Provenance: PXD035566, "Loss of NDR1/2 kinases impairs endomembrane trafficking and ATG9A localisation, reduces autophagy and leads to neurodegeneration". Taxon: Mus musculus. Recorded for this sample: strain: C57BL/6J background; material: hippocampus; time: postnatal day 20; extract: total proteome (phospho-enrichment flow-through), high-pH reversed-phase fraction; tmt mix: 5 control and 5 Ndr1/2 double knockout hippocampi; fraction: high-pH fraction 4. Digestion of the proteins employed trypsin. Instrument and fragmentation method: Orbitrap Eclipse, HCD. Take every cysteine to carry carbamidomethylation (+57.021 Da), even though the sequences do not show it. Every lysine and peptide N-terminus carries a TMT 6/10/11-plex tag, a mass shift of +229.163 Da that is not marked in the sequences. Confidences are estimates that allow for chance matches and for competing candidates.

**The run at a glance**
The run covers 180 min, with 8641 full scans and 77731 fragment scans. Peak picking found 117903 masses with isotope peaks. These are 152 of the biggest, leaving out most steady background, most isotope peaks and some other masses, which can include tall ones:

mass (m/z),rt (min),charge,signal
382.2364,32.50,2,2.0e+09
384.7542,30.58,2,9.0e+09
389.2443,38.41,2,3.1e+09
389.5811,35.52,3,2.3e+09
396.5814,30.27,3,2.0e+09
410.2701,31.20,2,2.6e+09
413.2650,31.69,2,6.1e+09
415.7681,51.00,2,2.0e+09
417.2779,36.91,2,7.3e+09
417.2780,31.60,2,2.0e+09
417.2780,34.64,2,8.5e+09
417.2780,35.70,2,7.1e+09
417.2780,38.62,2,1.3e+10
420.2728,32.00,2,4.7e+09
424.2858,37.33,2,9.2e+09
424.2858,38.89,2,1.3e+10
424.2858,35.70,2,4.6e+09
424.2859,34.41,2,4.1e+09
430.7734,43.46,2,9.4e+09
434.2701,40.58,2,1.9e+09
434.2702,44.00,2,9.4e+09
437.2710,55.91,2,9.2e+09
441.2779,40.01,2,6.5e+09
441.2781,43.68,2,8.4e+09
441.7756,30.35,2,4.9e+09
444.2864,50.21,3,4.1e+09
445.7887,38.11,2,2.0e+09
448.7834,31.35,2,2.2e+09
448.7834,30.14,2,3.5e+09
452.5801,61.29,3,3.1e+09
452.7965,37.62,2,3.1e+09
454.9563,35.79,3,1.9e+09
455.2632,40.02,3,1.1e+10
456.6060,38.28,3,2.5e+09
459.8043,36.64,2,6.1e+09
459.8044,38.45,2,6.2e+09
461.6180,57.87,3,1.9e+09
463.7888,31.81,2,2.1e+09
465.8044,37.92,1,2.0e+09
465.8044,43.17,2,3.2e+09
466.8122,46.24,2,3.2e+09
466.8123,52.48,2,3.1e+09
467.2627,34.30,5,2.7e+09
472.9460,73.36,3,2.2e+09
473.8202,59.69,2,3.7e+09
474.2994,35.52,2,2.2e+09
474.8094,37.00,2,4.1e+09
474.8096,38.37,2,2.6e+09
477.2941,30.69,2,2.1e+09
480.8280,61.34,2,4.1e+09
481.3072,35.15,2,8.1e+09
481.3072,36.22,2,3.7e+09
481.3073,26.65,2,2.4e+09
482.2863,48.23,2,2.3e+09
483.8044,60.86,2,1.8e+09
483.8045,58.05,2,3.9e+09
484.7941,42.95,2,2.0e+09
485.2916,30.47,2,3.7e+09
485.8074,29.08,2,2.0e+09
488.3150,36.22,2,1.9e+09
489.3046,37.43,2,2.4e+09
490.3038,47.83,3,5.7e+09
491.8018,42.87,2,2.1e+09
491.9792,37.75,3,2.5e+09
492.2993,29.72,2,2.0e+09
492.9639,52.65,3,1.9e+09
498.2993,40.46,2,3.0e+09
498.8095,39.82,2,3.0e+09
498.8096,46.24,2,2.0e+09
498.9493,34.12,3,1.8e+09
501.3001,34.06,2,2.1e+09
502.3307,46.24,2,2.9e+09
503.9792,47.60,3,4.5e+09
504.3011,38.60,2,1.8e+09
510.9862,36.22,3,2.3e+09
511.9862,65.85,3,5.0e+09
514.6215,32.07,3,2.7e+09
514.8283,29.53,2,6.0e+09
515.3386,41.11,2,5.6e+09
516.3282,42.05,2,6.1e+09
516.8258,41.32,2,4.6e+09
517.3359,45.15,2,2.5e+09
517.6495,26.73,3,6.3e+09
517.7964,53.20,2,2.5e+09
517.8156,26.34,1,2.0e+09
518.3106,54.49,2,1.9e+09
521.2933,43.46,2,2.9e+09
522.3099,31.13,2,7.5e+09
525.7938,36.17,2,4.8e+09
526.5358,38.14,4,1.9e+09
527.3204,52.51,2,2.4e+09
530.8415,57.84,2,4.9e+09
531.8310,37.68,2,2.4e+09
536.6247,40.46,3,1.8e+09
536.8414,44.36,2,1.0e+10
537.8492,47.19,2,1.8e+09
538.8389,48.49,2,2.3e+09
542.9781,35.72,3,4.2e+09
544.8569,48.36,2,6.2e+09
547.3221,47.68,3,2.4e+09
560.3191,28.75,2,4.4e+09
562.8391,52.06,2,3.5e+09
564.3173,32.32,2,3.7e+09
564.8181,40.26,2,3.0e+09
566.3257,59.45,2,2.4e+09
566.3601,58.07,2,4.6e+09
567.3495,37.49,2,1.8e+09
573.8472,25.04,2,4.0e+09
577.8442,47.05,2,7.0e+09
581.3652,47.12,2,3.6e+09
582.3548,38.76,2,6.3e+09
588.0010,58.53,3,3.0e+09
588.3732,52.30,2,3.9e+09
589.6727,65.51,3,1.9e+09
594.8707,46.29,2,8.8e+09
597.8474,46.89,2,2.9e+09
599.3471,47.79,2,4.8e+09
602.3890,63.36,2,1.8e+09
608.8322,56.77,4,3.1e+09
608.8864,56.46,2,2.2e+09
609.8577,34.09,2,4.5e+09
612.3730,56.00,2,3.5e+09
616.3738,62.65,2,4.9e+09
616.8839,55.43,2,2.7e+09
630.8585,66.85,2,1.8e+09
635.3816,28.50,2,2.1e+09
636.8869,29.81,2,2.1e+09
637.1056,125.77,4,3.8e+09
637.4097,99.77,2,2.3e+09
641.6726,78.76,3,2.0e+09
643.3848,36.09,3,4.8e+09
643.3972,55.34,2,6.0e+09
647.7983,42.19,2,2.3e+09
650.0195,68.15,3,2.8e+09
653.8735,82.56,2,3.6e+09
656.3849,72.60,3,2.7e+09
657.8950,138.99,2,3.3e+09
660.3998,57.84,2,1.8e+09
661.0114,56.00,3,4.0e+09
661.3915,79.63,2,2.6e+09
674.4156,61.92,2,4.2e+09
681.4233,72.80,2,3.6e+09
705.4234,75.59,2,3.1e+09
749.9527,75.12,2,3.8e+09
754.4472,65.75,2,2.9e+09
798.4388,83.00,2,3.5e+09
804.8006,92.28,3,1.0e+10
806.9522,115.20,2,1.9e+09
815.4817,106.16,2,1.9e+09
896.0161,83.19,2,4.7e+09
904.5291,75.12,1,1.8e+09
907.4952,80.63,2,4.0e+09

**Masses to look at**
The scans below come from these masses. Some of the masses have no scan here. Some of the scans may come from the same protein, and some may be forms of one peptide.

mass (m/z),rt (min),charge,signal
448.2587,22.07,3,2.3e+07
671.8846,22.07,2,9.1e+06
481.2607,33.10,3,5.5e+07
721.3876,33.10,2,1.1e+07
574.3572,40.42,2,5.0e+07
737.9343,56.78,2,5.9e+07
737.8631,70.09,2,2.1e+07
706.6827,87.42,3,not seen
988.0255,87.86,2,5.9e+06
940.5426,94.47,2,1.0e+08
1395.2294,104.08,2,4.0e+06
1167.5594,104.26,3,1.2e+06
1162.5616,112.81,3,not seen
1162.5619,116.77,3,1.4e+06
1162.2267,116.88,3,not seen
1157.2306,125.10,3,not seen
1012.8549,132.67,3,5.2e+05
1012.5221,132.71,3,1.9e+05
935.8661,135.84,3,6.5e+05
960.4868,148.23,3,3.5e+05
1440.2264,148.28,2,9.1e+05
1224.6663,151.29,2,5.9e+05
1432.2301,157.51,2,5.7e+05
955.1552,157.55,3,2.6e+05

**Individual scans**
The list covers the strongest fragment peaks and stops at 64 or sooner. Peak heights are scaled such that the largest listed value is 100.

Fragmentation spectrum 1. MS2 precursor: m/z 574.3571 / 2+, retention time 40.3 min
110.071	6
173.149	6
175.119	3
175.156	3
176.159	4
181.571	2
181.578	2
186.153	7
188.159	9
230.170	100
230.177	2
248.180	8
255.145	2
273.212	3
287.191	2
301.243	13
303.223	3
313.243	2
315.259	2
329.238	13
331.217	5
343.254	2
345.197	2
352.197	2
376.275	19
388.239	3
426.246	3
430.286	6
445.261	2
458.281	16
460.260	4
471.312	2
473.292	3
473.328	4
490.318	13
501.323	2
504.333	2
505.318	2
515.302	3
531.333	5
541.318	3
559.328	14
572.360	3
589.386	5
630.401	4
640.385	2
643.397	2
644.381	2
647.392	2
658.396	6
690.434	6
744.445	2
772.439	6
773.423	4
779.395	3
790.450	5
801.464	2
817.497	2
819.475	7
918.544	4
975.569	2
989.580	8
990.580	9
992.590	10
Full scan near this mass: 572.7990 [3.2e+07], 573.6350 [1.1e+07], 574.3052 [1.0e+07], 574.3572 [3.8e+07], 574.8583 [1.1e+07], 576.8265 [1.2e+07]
Fragment ions:
m/z 230.17: whole tag
m/z 376.28: y1
m/z 559.33: y3-NH3
m/z 772.44: b6
m/z 331.22: b1
m/z 473.33: a3
m/z 303.22: a1
m/z 388.24: b2
m/z 572.36: b4
m/z 501.32: b3
m/z 505.32: y2
m/z 647.39: y4
m/z 817.50: y6
m/z 744.45: a6
m/z 643.40: b5
ID: TGIAAEK
Confidence: 95%
Protein: Insulin receptor substrate 1 (Irs1, P35569)

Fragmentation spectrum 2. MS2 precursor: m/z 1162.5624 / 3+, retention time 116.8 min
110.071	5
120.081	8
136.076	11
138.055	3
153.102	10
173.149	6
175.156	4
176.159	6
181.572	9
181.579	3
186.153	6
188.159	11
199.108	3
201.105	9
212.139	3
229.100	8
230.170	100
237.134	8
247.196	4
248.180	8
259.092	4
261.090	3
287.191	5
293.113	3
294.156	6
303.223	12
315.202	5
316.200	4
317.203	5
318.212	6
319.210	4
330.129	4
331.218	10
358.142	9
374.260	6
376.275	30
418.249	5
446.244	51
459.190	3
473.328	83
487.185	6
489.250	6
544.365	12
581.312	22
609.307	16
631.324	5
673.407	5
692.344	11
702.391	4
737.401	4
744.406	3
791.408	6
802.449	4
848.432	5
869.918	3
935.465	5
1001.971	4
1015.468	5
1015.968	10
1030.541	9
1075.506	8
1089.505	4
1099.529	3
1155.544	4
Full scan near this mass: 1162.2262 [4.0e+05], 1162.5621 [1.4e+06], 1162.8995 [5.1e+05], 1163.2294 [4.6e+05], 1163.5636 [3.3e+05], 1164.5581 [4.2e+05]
Fragment ions:
m/z 230.17: whole tag
m/z 473.33: y2
m/z 446.24: b2
m/z 376.28: y1
m/z 581.31: a3
m/z 609.31: b3
m/z 544.37: y3
m/z 303.22: a1
m/z 692.34: b4-CH4SO
m/z 136.08: Imm-Y
m/z 331.22: b1
m/z 201.11: internal PM-CO
m/z 1030.54: y7
m/z 358.14: internal PME
m/z 120.08: Imm-F
m/z 229.10: internal PM
m/z 487.19: internal PMEE
m/z 791.41: b5-CH4SO
m/z 673.41: y4
m/z 418.25: a2
m/z 935.47: b7-CH4SO
m/z 848.43: b6-CH4SO
m/z 259.09: internal EE
m/z 802.45: y5
m/z 330.13: internal AEE
m/z 1155.54: b9-CH4SO
m/z 199.11: internal TP
m/z 459.19: internal TPME
m/z 293.11: internal EY
m/z 261.09: internal ME
ID: TDYM[Oxidation]VGSYGPRAEEYEFLTPMEEAPK with an M+1 precursor
Confidence: 85%
Protein: Rho GDP-dissociation inhibitor 1 (Arhgdia, Q99PT1)

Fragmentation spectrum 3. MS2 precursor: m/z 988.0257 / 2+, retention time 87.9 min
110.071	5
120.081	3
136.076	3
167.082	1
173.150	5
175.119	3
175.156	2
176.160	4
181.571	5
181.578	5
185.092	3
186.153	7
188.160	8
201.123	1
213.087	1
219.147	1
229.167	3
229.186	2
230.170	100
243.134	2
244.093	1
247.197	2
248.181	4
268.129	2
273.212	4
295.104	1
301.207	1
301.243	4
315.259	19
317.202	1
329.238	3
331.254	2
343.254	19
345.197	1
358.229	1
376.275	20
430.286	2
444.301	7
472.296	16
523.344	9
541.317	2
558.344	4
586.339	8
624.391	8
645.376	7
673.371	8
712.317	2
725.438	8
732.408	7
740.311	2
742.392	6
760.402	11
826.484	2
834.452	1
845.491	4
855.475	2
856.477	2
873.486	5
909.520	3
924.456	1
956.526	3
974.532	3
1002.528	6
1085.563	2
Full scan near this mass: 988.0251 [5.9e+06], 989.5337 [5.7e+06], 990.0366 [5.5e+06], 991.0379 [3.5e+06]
Fragment ions:
m/z 230.17: whole tag
m/z 376.28: y1
m/z 315.26: a1
m/z 343.25: b1
m/z 472.30: b2
m/z 760.40: b5
m/z 523.34: y2
m/z 586.34: b3
m/z 725.44: y4
m/z 673.37: b4
m/z 624.39: y3
m/z 645.38: a4
m/z 732.41: a5
m/z 444.30: a2
m/z 1002.53: b7
m/z 742.39: b5-H2O
m/z 873.49: b6
m/z 558.34: a3
m/z 845.49: a6
m/z 120.08: Imm-F
m/z 974.53: a7
m/z 909.52: y6-CH4SO
m/z 826.48: y5
m/z 855.48: b6-H2O
m/z 1085.56: b8-CH4SO
m/z 243.13: internal LE
m/z 244.09: internal EN
m/z 201.12: internal SL
ID: LENSSLEM[Oxidation]TTTFK
Confidence: 99%
Protein: Thymocyte nuclear protein 1 (Thyn1, Q91YJ3)

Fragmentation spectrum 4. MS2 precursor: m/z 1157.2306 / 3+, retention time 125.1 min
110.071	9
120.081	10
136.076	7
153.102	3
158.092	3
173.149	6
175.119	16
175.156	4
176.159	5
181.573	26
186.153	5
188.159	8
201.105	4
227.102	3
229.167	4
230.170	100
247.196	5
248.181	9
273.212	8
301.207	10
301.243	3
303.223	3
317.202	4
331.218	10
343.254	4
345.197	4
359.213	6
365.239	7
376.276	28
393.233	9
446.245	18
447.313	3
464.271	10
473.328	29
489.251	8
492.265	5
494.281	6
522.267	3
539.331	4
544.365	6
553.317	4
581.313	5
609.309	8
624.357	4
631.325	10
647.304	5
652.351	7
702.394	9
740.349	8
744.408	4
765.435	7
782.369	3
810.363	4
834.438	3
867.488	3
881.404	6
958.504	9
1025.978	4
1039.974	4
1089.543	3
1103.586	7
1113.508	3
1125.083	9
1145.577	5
Fragment ions:
m/z 230.17: whole tag
m/z 473.33: y2
m/z 376.28: y1
m/z 446.25: b2
m/z 331.22: b1
m/z 120.08: Imm-F
m/z 740.35: b4
m/z 609.31: b3
m/z 136.08: Imm-Y
m/z 544.37: y3
m/z 581.31: a3
m/z 303.22: a1
ID: TDYMVGSYGPRAEEYEFLTPMEEAPK with an M+1 precursor
Confidence: 90%
Protein: Rho GDP-dissociation inhibitor 1 (Arhgdia, Q99PT1)

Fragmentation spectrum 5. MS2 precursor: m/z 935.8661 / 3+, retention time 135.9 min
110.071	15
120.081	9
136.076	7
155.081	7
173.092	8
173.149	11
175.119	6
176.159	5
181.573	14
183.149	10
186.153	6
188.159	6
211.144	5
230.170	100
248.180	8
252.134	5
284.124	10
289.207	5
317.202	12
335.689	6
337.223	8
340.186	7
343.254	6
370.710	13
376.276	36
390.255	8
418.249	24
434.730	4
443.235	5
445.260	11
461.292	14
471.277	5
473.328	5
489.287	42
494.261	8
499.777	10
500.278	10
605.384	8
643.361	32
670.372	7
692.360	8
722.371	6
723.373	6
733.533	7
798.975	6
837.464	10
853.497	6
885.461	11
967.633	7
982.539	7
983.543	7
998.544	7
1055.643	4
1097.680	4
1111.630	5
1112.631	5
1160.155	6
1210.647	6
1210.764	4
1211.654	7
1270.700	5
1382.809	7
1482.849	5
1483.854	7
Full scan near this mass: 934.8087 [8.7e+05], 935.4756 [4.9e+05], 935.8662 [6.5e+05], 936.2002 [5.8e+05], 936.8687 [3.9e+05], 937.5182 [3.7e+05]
Fragment ions:
m/z 230.17: whole tag
m/z 489.29: b3
m/z 376.28: y1
m/z 643.36: b5
m/z 418.25: b2
m/z 461.29: a3
m/z 317.20: b1
m/z 120.08: Imm-F
m/z 605.38: y6^2
m/z 390.26: a2
m/z 494.26: internal PGPLE
m/z 1211.65: b10+i
m/z 983.54: b8+i
m/z 340.19: internal PLE
m/z 967.63: y4
m/z 733.53: y2
m/z 982.54: b8
m/z 1483.85: y9+i
m/z 853.50: b7
m/z 1210.65: b10
m/z 252.13: internal PGP
m/z 1482.85: y9
m/z 289.21: a1
m/z 471.28: b3-H2O
ID: STAPGPLELDLTGDLESFKK
Confidence: 99%
Protein: Rho GDP-dissociation inhibitor 1 (Arhgdia, Q99PT1)

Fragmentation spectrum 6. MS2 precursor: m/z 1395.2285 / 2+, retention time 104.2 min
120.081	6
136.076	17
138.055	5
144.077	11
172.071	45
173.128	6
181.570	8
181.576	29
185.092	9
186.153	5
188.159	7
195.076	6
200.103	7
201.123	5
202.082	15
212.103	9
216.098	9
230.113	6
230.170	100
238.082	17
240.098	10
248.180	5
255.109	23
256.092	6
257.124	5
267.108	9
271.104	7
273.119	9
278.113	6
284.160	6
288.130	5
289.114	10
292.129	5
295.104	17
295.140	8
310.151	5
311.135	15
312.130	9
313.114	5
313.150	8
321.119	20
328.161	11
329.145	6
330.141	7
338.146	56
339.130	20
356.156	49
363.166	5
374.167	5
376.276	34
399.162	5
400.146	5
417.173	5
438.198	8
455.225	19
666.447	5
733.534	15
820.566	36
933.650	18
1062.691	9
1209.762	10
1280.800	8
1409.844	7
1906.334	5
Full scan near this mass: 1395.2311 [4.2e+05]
Fragment ions: no ion series assigned
ID: no confident match

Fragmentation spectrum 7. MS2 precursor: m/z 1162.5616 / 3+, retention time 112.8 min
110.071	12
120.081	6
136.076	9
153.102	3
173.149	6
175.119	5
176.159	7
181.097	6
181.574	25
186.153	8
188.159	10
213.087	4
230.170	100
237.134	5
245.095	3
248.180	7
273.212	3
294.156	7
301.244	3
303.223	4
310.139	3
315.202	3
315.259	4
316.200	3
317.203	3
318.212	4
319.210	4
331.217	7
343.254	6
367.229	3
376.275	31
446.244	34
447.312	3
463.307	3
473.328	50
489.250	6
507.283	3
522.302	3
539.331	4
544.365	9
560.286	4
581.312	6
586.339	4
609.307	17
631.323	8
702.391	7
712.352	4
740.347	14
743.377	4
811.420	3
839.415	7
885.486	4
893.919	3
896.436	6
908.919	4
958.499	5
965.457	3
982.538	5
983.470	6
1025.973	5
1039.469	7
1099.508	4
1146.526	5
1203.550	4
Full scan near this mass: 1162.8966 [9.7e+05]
Fragment ions:
m/z 230.17: whole tag
m/z 473.33: y2
m/z 446.24: b2
m/z 376.28: y1
m/z 609.31: b3
m/z 740.35: b4
m/z 136.08: Imm-Y
m/z 544.37: y3
m/z 1039.47: b16^2
m/z 839.42: b5
m/z 331.22: b1
m/z 120.08: Imm-F
m/z 581.31: a3
m/z 896.44: b6
m/z 983.47: b7
m/z 982.54: y7-CH4SO
m/z 1146.53: b8
m/z 1203.55: b9
m/z 712.35: a4
m/z 303.22: a1
m/z 885.49: y6-CH4SO
m/z 965.46: b7-H2O
m/z 245.10: internal PM[Oxidation]
m/z 811.42: a5
ID: TDYMVGSYGPRAEEYEFLTPM[Oxidation]EEAPK with an M+1 precursor
Confidence: 98%
Protein: Rho GDP-dissociation inhibitor 1 (Arhgdia, Q99PT1)

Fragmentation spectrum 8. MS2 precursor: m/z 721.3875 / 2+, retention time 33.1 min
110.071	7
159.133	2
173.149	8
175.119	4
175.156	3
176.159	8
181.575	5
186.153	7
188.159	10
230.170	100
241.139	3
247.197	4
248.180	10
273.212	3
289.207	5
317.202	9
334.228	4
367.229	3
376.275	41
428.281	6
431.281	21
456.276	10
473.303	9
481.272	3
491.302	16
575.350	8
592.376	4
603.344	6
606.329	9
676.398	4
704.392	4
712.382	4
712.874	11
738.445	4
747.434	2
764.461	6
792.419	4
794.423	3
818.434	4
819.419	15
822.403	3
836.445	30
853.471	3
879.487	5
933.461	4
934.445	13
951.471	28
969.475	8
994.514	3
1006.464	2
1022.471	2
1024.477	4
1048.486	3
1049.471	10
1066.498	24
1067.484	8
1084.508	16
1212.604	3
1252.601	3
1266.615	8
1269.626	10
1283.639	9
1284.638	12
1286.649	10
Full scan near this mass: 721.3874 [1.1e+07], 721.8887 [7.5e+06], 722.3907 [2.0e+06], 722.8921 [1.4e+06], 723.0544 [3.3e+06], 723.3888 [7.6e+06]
Fragment ions:
m/z 230.17: whole tag
m/z 376.28: y1
m/z 836.45: b5
m/z 951.47: b6
m/z 1066.50: b7
m/z 491.30: y2
m/z 819.42: b5-NH3
m/z 934.45: b6-NH3
m/z 712.87: prec-NH3^2
m/z 456.28: b2-NH3
m/z 1049.47: b7-NH3
m/z 317.20: b1
m/z 606.33: y3
m/z 473.30: b2
m/z 969.48: y6
m/z 603.34: b3-NH3
m/z 289.21: a1
m/z 592.38: a3
m/z 704.39: b4-NH3
m/z 933.46: b6-H2O
m/z 712.38: prec-H2O^2
m/z 818.43: b5-H2O
m/z 822.40: y5
m/z 1048.49: b7-H2O
ID: SRFTDDDK
Confidence: 99%
Protein: Rho GDP-dissociation inhibitor 1 (Arhgdia, Q99PT1)

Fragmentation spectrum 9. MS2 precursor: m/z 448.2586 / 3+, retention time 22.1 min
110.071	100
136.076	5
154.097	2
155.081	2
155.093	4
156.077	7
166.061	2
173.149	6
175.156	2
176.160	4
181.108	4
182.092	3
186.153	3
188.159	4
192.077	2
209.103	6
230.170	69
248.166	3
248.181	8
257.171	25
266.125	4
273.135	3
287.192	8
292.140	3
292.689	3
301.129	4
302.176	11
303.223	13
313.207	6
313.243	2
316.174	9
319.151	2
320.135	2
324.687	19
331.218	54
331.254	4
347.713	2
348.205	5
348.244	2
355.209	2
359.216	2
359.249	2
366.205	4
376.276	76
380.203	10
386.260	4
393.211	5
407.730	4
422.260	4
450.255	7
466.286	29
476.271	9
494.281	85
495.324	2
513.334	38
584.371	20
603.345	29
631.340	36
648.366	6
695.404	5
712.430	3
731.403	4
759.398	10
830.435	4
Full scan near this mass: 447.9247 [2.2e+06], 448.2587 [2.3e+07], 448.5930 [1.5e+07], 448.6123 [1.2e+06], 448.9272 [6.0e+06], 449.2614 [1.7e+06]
Fragment ions:
m/z 110.07: Imm-H
m/z 494.28: b2
m/z 376.28: y1
m/z 230.17: whole tag
m/z 331.22: b1
m/z 513.33: y2
m/z 631.34: b3
m/z 466.29: a2
m/z 603.35: a3
m/z 257.17: y2^2
m/z 584.37: y3
m/z 303.22: a1
m/z 380.20: b4^2
m/z 759.40: b4
m/z 476.27: b2-H2O
m/z 316.17: b3^2
m/z 209.10: internal AH
m/z 136.08: Imm-Y
m/z 695.40: y4-NH3
m/z 348.21: y4-NH3^2
m/z 301.13: internal YH
m/z 266.13: internal HQ
m/z 731.40: a4
m/z 830.44: b5
m/z 181.11: internal AH-CO
m/z 712.43: y4
m/z 273.14: internal YH-CO
m/z 292.69: y3^2
m/z 359.25: y1-NH3
m/z 495.32: y2-H2O
ID: TYHQAHK
Confidence: 99%
Protein: Thymocyte nuclear protein 1 (Thyn1, Q91YJ3)

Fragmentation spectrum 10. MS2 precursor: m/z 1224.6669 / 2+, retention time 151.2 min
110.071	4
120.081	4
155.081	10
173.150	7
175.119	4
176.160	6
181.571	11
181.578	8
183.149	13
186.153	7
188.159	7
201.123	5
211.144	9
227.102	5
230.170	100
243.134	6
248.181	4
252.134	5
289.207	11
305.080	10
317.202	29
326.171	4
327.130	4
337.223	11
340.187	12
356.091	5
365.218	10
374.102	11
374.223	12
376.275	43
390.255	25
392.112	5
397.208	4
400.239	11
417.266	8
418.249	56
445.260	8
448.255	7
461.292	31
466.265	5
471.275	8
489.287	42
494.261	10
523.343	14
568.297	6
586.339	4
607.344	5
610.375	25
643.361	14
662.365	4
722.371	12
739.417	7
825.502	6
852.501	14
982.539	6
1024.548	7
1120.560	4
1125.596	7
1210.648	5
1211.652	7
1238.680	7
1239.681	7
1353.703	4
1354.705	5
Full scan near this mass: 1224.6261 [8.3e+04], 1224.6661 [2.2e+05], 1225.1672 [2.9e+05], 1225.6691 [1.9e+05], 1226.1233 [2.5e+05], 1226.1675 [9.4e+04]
Relative to scan 5, this peptide measures about 357.26 Da lighter. Shared peaks include that scan's b1, b2, b3, b5, b8, b10 and y1. Moved by the same mass: scan 5's y4 to 610.38 (y3 here), y9 to 1125.60 (y8 here).
Fragment ions:
m/z 230.17: whole tag
m/z 418.25: b2
m/z 376.28: y1
m/z 489.29: b3
m/z 461.29: a3
m/z 317.20: b1
m/z 610.38: y3
m/z 390.26: a2
m/z 643.36: b5
m/z 523.34: y2
m/z 852.50: y5
m/z 183.15: internal PL-CO
m/z 340.19: internal PLE
m/z 289.21: a1
m/z 400.24: b2-H2O
m/z 494.26: internal PGPLE
m/z 155.08: internal PG
m/z 365.22: internal PGPL
m/z 211.14: internal PL
m/z 471.28: b3-H2O
m/z 1024.55: y7
m/z 739.42: y4
m/z 1211.65: b10+i
m/z 1239.68: y9+i
m/z 1238.68: y9
m/z 1125.60: y8
m/z 982.54: b8
m/z 243.13: internal LE
m/z 568.30: internal PLELD
m/z 252.13: internal PGP
m/z 1210.65: b10
m/z 607.34: internal PGPLEL
m/z 1354.71: y10+i
m/z 397.21: internal GPLE
m/z 1353.70: y10
m/z 586.34: b4
m/z 120.08: Imm-F
ID: STAPGPLELDLTGDLESFK
Confidence: 99%
Protein: Rho GDP-dissociation inhibitor 1 (Arhgdia, Q99PT1)

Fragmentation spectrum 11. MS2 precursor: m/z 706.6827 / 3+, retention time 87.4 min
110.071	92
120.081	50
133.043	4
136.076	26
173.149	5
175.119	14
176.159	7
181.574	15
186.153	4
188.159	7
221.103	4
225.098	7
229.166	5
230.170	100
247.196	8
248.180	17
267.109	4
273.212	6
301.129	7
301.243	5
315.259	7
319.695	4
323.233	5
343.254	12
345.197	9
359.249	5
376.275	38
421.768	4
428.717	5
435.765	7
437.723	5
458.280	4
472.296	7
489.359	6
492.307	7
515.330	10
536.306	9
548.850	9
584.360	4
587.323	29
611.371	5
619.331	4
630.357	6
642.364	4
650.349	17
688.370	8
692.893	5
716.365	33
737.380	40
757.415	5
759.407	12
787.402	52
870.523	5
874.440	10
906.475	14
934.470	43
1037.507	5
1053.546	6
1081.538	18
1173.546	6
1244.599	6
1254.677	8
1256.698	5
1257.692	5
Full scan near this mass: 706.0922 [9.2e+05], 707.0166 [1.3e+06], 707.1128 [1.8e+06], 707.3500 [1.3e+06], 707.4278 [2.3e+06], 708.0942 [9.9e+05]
Fragment ions:
m/z 230.17: whole tag
m/z 110.07: Imm-H
m/z 787.40: b5
m/z 120.08: Imm-F
m/z 934.47: b6
m/z 737.38: y4
m/z 376.28: y1
m/z 716.37: b4
m/z 587.32: b3
m/z 136.08: Imm-Y
m/z 1081.54: b7
m/z 650.35: y3
m/z 906.48: a6
m/z 343.25: b1
m/z 759.41: a5
m/z 874.44: y5
m/z 536.31: y2
m/z 688.37: a4
m/z 472.30: b2
m/z 225.10: internal HS
m/z 315.26: a1
m/z 301.13: internal YH
m/z 1053.55: a7
m/z 1244.60: b8
m/z 359.25: y1-NH3
m/z 437.72: y5^2
m/z 428.72: y5-H2O^2
m/z 1037.51: y6
m/z 133.04: Imm-C(cam)
ID: LEDEAFFYHSNCK
Confidence: 99%
Protein: Thymocyte nuclear protein 1 (Thyn1, Q91YJ3)
Apparently also in the isolation window: LREIELLCQEHGQENDDLVQR, charge 4, m/z 706.61; its peaks: y1 175.12, y4 515.33, y5 630.36, b5 870.52, y10 1173.55

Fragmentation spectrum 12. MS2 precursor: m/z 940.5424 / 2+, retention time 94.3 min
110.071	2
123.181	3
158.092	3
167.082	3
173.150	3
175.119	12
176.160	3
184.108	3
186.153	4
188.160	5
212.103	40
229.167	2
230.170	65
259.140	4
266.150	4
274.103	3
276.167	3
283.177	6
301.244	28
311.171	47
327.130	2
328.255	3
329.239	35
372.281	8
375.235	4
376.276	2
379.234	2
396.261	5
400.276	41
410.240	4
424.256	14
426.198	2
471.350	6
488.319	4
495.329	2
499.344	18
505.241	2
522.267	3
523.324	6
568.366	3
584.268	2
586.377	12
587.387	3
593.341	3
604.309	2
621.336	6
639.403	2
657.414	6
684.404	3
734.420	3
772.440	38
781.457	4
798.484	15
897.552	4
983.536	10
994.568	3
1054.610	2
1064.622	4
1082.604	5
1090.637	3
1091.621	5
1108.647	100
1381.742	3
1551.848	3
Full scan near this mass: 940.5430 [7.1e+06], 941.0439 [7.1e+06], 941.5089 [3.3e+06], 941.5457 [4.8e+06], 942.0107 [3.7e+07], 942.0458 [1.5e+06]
Fragment ions:
m/z 1108.65: y10
m/z 230.17: whole tag
m/z 311.17: internal PNV
m/z 400.28: b2
m/z 212.10: internal PN
m/z 772.44: b6
m/z 329.24: b1
m/z 301.24: a1
m/z 499.34: b3
m/z 798.48: y7
m/z 424.26: internal PNVI
m/z 175.12: y1
m/z 586.38: b4
m/z 983.54: b8
m/z 372.28: a2
m/z 523.32: internal PNVIV
m/z 471.35: a3
m/z 657.41: b5
m/z 621.34: internal PNVPNV
m/z 1091.62: y10-NH3
m/z 1082.60: b9
m/z 259.14: y2-NH3
m/z 410.24: internal VPNV
m/z 781.46: y7-NH3
m/z 375.24: y3
m/z 488.32: y4
m/z 897.55: y8
m/z 1381.74: y13
m/z 184.11: internal PN-CO
m/z 1551.85: y15
m/z 276.17: y2
m/z 994.57: y9-NH3
m/z 684.40: y6-NH3
m/z 522.27: internal PNVPN
m/z 568.37: b4-H2O
m/z 1090.64: y10-H2O
m/z 274.10: internal SAD
m/z 587.39: y5
m/z 158.09: y1-NH3
m/z 327.13: internal DPN
m/z 1054.61: a9
m/z 426.20: internal DPNV
m/z 639.40: b5-H2O
ID: VAVSADPNVPNVIVTR
Confidence: 99%
Protein: Rho GDP-dissociation inhibitor 1 (Arhgdia, Q99PT1)

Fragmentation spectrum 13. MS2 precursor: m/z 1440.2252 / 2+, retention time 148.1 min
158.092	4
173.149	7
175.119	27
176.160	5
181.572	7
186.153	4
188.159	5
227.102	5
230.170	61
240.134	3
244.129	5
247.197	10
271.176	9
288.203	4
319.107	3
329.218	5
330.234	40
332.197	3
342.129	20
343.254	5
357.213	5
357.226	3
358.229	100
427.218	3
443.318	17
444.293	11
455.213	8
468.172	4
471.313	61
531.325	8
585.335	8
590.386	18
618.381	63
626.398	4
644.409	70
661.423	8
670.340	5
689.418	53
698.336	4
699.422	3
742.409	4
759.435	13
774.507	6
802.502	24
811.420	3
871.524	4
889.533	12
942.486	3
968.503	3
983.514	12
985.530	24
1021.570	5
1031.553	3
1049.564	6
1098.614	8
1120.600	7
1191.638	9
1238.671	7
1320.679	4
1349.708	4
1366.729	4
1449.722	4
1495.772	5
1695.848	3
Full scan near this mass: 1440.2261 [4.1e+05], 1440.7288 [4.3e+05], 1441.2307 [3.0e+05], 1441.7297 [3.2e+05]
Fragment ions:
m/z 358.23: b1
m/z 644.41: y6
m/z 618.38: b3
m/z 471.31: b2
m/z 230.17: whole tag
m/z 689.42: b4
m/z 330.23: a1
m/z 175.12: y1
m/z 985.53: y9
m/z 802.50: b5
m/z 342.13: internal PED
m/z 590.39: a3
m/z 443.32: a2
m/z 759.44: y7
m/z 889.53: b6
m/z 444.29: y4
m/z 271.18: y2-NH3
m/z 1191.64: b9
m/z 661.42: a4
m/z 1098.61: y10
m/z 455.21: internal LPED
m/z 531.33: y5
m/z 1238.67: y12-CH4SO
m/z 1120.60: b8
m/z 1049.56: b7
m/z 774.51: a5
m/z 244.13: internal SGV
m/z 1021.57: a7
m/z 357.21: internal LSGV
m/z 1495.77: y14-CH4SO
m/z 227.10: internal PE
m/z 1320.68: b10
m/z 1366.73: y13-CH4SO
m/z 158.09: y1-NH3
m/z 871.52: b6-H2O
m/z 288.20: y2
m/z 626.40: y6-H2O
m/z 1449.72: b11
m/z 742.41: y7-NH3
m/z 968.50: y9-NH3
m/z 1031.55: b7-H2O
m/z 319.11: internal SCA
m/z 1695.85: y16-CH4SO
m/z 332.20: internal LFA
ID: QLFALSCAAEEQGM[Oxidation]LPEDLSGVIR
Confidence: 99%
Protein: Guanine nucleotide-binding protein G(i) subunit alpha-2 (Gnai2, P08752)

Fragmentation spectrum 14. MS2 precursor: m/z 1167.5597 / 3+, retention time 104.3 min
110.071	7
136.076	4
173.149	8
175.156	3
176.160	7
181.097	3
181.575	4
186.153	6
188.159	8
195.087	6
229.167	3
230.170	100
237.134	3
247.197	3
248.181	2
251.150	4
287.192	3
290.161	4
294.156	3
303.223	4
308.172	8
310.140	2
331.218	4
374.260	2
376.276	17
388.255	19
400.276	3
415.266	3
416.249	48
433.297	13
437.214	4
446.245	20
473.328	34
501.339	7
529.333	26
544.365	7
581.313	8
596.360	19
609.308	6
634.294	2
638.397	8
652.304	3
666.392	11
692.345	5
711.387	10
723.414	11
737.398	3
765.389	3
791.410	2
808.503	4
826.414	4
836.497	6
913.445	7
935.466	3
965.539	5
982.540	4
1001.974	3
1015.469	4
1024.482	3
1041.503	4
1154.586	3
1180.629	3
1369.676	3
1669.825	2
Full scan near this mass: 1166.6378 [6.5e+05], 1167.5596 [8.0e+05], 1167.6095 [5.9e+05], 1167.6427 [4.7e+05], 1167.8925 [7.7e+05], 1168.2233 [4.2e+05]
Fragment ions:
m/z 230.17: whole tag
m/z 473.33: y2
m/z 446.25: b2
m/z 376.28: y1
m/z 581.31: a3
m/z 544.37: y3
m/z 609.31: b3
m/z 692.35: b4-CH4SO
m/z 331.22: b1
m/z 136.08: Imm-Y
m/z 303.22: a1
m/z 982.54: y7-CH4SO
m/z 935.47: b7-CH4SO
m/z 791.41: b5-CH4SO
ID: TDYM[Oxidation]VGSYGPRAEEYEFLTPM[Oxidation]EEAPK
Confidence: 60%
Protein: Rho GDP-dissociation inhibitor 1 (Arhgdia, Q99PT1), if the peptide is right

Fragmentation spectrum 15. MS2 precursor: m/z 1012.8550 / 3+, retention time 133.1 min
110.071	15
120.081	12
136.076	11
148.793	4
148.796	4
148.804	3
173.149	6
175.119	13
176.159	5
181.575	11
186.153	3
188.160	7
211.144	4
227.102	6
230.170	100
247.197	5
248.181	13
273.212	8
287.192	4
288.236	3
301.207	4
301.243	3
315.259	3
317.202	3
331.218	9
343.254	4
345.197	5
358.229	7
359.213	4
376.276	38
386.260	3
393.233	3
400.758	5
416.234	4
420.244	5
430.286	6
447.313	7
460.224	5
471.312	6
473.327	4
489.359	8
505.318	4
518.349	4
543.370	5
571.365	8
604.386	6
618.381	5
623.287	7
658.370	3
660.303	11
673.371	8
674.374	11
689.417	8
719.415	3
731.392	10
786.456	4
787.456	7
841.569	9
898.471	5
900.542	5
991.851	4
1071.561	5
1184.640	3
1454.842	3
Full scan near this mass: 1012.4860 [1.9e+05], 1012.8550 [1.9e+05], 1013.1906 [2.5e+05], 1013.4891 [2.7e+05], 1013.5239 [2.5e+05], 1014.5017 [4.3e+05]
Fragment ions:
m/z 230.17: whole tag
m/z 175.12: y1
m/z 120.08: Imm-F
m/z 331.22: y2
m/z 689.42: b4
m/z 358.23: b1
m/z 471.31: b2
m/z 618.38: b3
m/z 400.76: y7^2
m/z 543.37: y4
ID: QLFALSCAAEEQGM[Oxidation]LPEDLSGVIRR with an M+1 precursor
Confidence: 85%
Protein: Guanine nucleotide-binding protein G(i) subunit alpha-2 (Gnai2, P08752)

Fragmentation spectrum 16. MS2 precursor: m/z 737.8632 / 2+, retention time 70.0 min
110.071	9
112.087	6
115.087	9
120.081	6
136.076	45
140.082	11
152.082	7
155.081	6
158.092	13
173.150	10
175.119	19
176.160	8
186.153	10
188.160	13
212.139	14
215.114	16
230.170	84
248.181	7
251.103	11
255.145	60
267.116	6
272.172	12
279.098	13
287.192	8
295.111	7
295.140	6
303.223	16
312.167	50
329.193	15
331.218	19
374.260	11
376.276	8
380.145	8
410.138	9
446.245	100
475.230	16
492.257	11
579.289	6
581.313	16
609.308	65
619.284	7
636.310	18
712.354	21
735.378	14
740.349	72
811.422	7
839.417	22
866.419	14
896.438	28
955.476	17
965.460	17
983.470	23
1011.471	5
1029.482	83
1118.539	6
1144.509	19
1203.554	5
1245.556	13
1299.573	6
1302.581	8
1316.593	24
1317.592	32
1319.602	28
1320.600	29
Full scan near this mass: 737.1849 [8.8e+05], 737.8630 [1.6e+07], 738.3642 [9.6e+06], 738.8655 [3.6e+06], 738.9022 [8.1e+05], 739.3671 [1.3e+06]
Fragment ions:
m/z 446.25: b2
m/z 230.17: whole tag
m/z 1029.48: y9
m/z 740.35: b4
m/z 609.31: b3
m/z 255.15: y2-NH3
m/z 312.17: y3-NH3
m/z 136.08: Imm-Y
m/z 896.44: b6
m/z 983.47: b7
m/z 839.42: b5
m/z 712.35: a4
m/z 175.12: y1
m/z 331.22: b1
m/z 1144.51: y10
m/z 636.31: y6
m/z 955.48: a7
m/z 965.46: b7-H2O
m/z 475.23: y4-NH3
m/z 303.22: a1
m/z 581.31: a3
m/z 329.19: y3
m/z 866.42: y8
m/z 735.38: y7
m/z 158.09: y1-NH3
m/z 279.10: internal DY
m/z 272.17: y2
m/z 492.26: y4
m/z 251.10: internal SY
m/z 410.14: internal DYM
m/z 295.11: internal YM
m/z 811.42: a5
m/z 619.28: y6-NH3
m/z 267.12: internal YM-CO
m/z 579.29: y5
m/z 155.08: internal GP
m/z 112.09: Imm-R-NH3
m/z 1011.47: y9-H2O
m/z 1203.55: b9
ID: TDYMVGSYGPR
Confidence: 99%
Protein: Rho GDP-dissociation inhibitor 1 (Arhgdia, Q99PT1)

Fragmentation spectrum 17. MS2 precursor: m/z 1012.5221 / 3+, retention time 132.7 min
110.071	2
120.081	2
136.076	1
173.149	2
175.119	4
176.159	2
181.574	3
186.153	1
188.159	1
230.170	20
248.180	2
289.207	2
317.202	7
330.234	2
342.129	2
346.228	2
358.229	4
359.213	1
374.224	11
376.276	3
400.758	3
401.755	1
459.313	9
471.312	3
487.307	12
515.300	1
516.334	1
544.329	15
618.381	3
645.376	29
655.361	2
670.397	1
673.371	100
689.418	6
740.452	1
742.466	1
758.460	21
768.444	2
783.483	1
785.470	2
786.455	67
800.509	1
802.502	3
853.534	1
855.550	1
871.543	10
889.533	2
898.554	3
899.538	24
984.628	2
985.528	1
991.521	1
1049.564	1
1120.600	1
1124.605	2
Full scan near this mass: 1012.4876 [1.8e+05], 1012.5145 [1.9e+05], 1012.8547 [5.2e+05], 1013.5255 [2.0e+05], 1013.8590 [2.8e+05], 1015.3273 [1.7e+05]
Relative to scan 13, this peptide measures about 156.11 Da heavier. Shared peaks include that scan's b2, b3, b4, b5, b6, b7, b8 and y1. Shifted by that mass: that scan's y6 to 800.51 (y7 here).
Fragment ions:
m/z 230.17: whole tag
m/z 689.42: b4
m/z 175.12: y1
m/z 358.23: b1
m/z 471.31: b2
m/z 618.38: b3
m/z 802.50: b5
m/z 400.76: y7^2
m/z 1124.61: y10-NH3
m/z 785.47: b5-NH3
m/z 330.23: a1
m/z 889.53: b6
m/z 120.08: Imm-F
m/z 783.48: y7-NH3
m/z 1120.60: b8
m/z 670.40: y6-NH3
m/z 1049.56: b7
m/z 800.51: y7
ID: QLFALSCAAEEQGM[Oxidation]LPEDLSGVIRR
Confidence: 90%
Protein: Guanine nucleotide-binding protein G(i) subunit alpha-2 (Gnai2, P08752)

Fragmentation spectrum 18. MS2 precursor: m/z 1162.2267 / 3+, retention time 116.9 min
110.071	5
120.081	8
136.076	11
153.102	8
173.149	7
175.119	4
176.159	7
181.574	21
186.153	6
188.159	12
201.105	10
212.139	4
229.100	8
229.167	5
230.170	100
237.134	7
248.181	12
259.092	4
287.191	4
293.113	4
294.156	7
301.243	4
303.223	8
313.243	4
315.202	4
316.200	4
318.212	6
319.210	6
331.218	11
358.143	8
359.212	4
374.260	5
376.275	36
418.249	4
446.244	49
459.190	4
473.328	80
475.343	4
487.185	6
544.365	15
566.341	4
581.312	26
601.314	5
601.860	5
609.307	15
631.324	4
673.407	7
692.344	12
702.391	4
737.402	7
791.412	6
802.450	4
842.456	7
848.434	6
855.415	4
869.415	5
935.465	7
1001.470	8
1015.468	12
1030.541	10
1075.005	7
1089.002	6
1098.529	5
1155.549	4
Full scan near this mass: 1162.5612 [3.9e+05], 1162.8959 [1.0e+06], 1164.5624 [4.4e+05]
Relative to scan 16, the neutral mass is about 2009.95 Da heavier. Recurring here: that scan's b1, b2 and b3.
Fragment ions:
m/z 230.17: whole tag
m/z 473.33: y2
m/z 446.24: b2
m/z 376.28: y1
m/z 581.31: a3
m/z 609.31: b3
m/z 544.37: y3
m/z 692.34: b4-CH4SO
m/z 331.22: b1
m/z 136.08: Imm-Y
m/z 201.11: internal PM-CO
m/z 1030.54: y7
m/z 120.08: Imm-F
m/z 358.14: internal PME
m/z 229.10: internal PM
m/z 303.22: a1
m/z 935.47: b7-CH4SO
m/z 673.41: y4
m/z 487.19: internal PMEE
m/z 848.43: b6-CH4SO
m/z 791.41: b5-CH4SO
m/z 1098.53: b8-CH4SO
m/z 418.25: a2
m/z 259.09: internal EE
m/z 293.11: internal EY
m/z 802.45: y5
m/z 459.19: internal TPME
m/z 1155.55: b9-CH4SO
m/z 855.42: b5
ID: TDYM[Oxidation]VGSYGPRAEEYEFLTPMEEAPK
Confidence: 90%
Protein: Rho GDP-dissociation inhibitor 1 (Arhgdia, Q99PT1)

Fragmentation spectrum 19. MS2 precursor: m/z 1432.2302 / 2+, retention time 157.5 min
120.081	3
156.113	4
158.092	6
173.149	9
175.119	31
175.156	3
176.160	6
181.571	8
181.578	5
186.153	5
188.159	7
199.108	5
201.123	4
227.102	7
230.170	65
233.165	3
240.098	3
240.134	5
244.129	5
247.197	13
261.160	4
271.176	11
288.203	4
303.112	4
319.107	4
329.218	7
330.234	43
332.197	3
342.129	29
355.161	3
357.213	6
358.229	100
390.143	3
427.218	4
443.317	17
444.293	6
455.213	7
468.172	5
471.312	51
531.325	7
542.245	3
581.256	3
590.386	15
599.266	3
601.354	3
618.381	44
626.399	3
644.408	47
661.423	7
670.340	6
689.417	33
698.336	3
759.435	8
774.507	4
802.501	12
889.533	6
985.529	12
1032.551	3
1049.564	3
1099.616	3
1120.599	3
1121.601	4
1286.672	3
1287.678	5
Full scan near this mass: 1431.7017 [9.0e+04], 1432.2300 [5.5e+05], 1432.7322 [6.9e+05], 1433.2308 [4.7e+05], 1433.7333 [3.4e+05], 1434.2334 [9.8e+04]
Relative to scan 13, the neutral mass is about 15.99 Da lighter. The peaks in common include scan 13's b8, y1, y2, y4, y5, y6, y7 and y9.
Fragment ions:
m/z 358.23: b1
m/z 230.17: whole tag
m/z 471.31: b2
m/z 644.41: y6
m/z 618.38: b3
m/z 330.23: a1
m/z 689.42: b4
m/z 175.12: y1
m/z 342.13: internal PED
m/z 443.32: a2
m/z 590.39: a3
m/z 802.50: b5
m/z 985.53: y9
m/z 271.18: y2-NH3
m/z 759.44: y7
m/z 661.42: a4
m/z 227.10: internal PE
m/z 455.21: internal LPED
m/z 531.33: y5
m/z 889.53: b6
m/z 357.21: internal LSGV
m/z 444.29: y4
m/z 158.09: y1-NH3
m/z 244.13: internal SGV
m/z 199.11: internal PE-CO
m/z 303.11: internal CAA
m/z 774.51: a5
m/z 261.16: internal LF
m/z 319.11: internal SCA
m/z 201.12: internal LS
m/z 288.20: y2
m/z 1121.60: b8+i
m/z 1120.60: b8
m/z 599.27: internal PEDLSG
m/z 390.14: internal SCAA
m/z 332.20: internal LFA
m/z 120.08: Imm-F
m/z 1049.56: b7
m/z 626.40: y6-H2O
m/z 601.35: b3-NH3
m/z 542.25: internal PEDLS
m/z 1286.67: y12
m/z 233.17: internal LF-CO
ID: QLFALSCAAEEQGMLPEDLSGVIR
Confidence: 99%
Protein: Guanine nucleotide-binding protein G(i) subunit alpha-2 (Gnai2, P08752)

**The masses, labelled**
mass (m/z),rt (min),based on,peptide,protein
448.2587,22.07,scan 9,TYHQAHK,Thyn1
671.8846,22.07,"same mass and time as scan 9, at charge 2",TYHQAHK,Thyn1
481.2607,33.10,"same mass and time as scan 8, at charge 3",SRFTDDDK,Arhgdia
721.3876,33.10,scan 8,SRFTDDDK,Arhgdia
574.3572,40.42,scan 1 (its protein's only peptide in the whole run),TGIAAEK,Irs1 (rests on one peptide)
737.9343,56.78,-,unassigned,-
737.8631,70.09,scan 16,TDYMVGSYGPR,Arhgdia
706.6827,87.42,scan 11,LEDEAFFYHSNCK,Thyn1
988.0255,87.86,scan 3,LENSSLEM[Oxidation]TTTFK,Thyn1
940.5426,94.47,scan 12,VAVSADPNVPNVIVTR,Arhgdia
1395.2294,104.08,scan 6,unassigned,-
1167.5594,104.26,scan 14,TDYM[Oxidation]VGSYGPRAEEYEFLTPM[Oxidation]EEAPK (uncertain),"Arhgdia, if the peptide is right"
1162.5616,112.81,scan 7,TDYMVGSYGPRAEEYEFLTPM[Oxidation]EEAPK with an M+1 precursor,Arhgdia
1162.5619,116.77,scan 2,TDYM[Oxidation]VGSYGPRAEEYEFLTPMEEAPK with an M+1 precursor,Arhgdia
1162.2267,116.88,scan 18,TDYM[Oxidation]VGSYGPRAEEYEFLTPMEEAPK,Arhgdia
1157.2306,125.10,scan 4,TDYMVGSYGPRAEEYEFLTPMEEAPK with an M+1 precursor,Arhgdia
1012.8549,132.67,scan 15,QLFALSCAAEEQGM[Oxidation]LPEDLSGVIRR with an M+1 precursor,Gnai2
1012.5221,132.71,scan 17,QLFALSCAAEEQGM[Oxidation]LPEDLSGVIRR,Gnai2
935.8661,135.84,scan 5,STAPGPLELDLTGDLESFKK,Arhgdia
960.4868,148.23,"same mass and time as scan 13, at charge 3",QLFALSCAAEEQGM[Oxidation]LPEDLSGVIR,Gnai2
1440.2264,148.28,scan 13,QLFALSCAAEEQGM[Oxidation]LPEDLSGVIR,Gnai2
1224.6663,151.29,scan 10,STAPGPLELDLTGDLESFK,Arhgdia
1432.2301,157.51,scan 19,QLFALSCAAEEQGMLPEDLSGVIR,Gnai2
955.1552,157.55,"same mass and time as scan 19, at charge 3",QLFALSCAAEEQGMLPEDLSGVIR,Gnai2

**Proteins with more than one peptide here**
- Scans 2, 4, 5, 7, 8, 10, 12, 16 and 18: 6 peptides of Rho GDP-dissociation inhibitor 1 (Arhgdia, Q99PT1). These scans cover residues 59-74, 80-99, 142-167 and 179-186 of its 204 residues. Scan 14 may belong here too.
- Scans 3, 9 and 11: 3 peptides of Thymocyte nuclear protein 1 (Thyn1, Q91YJ3). These scans cover residues 36-48, 108-120 and 181-187 of its 226 residues.
- Scans 13, 15, 17 and 19: 2 peptides of Guanine nucleotide-binding protein G(i) subunit alpha-2 (Gnai2, P08752). These scans cover residues 106-130 of its 355 residues.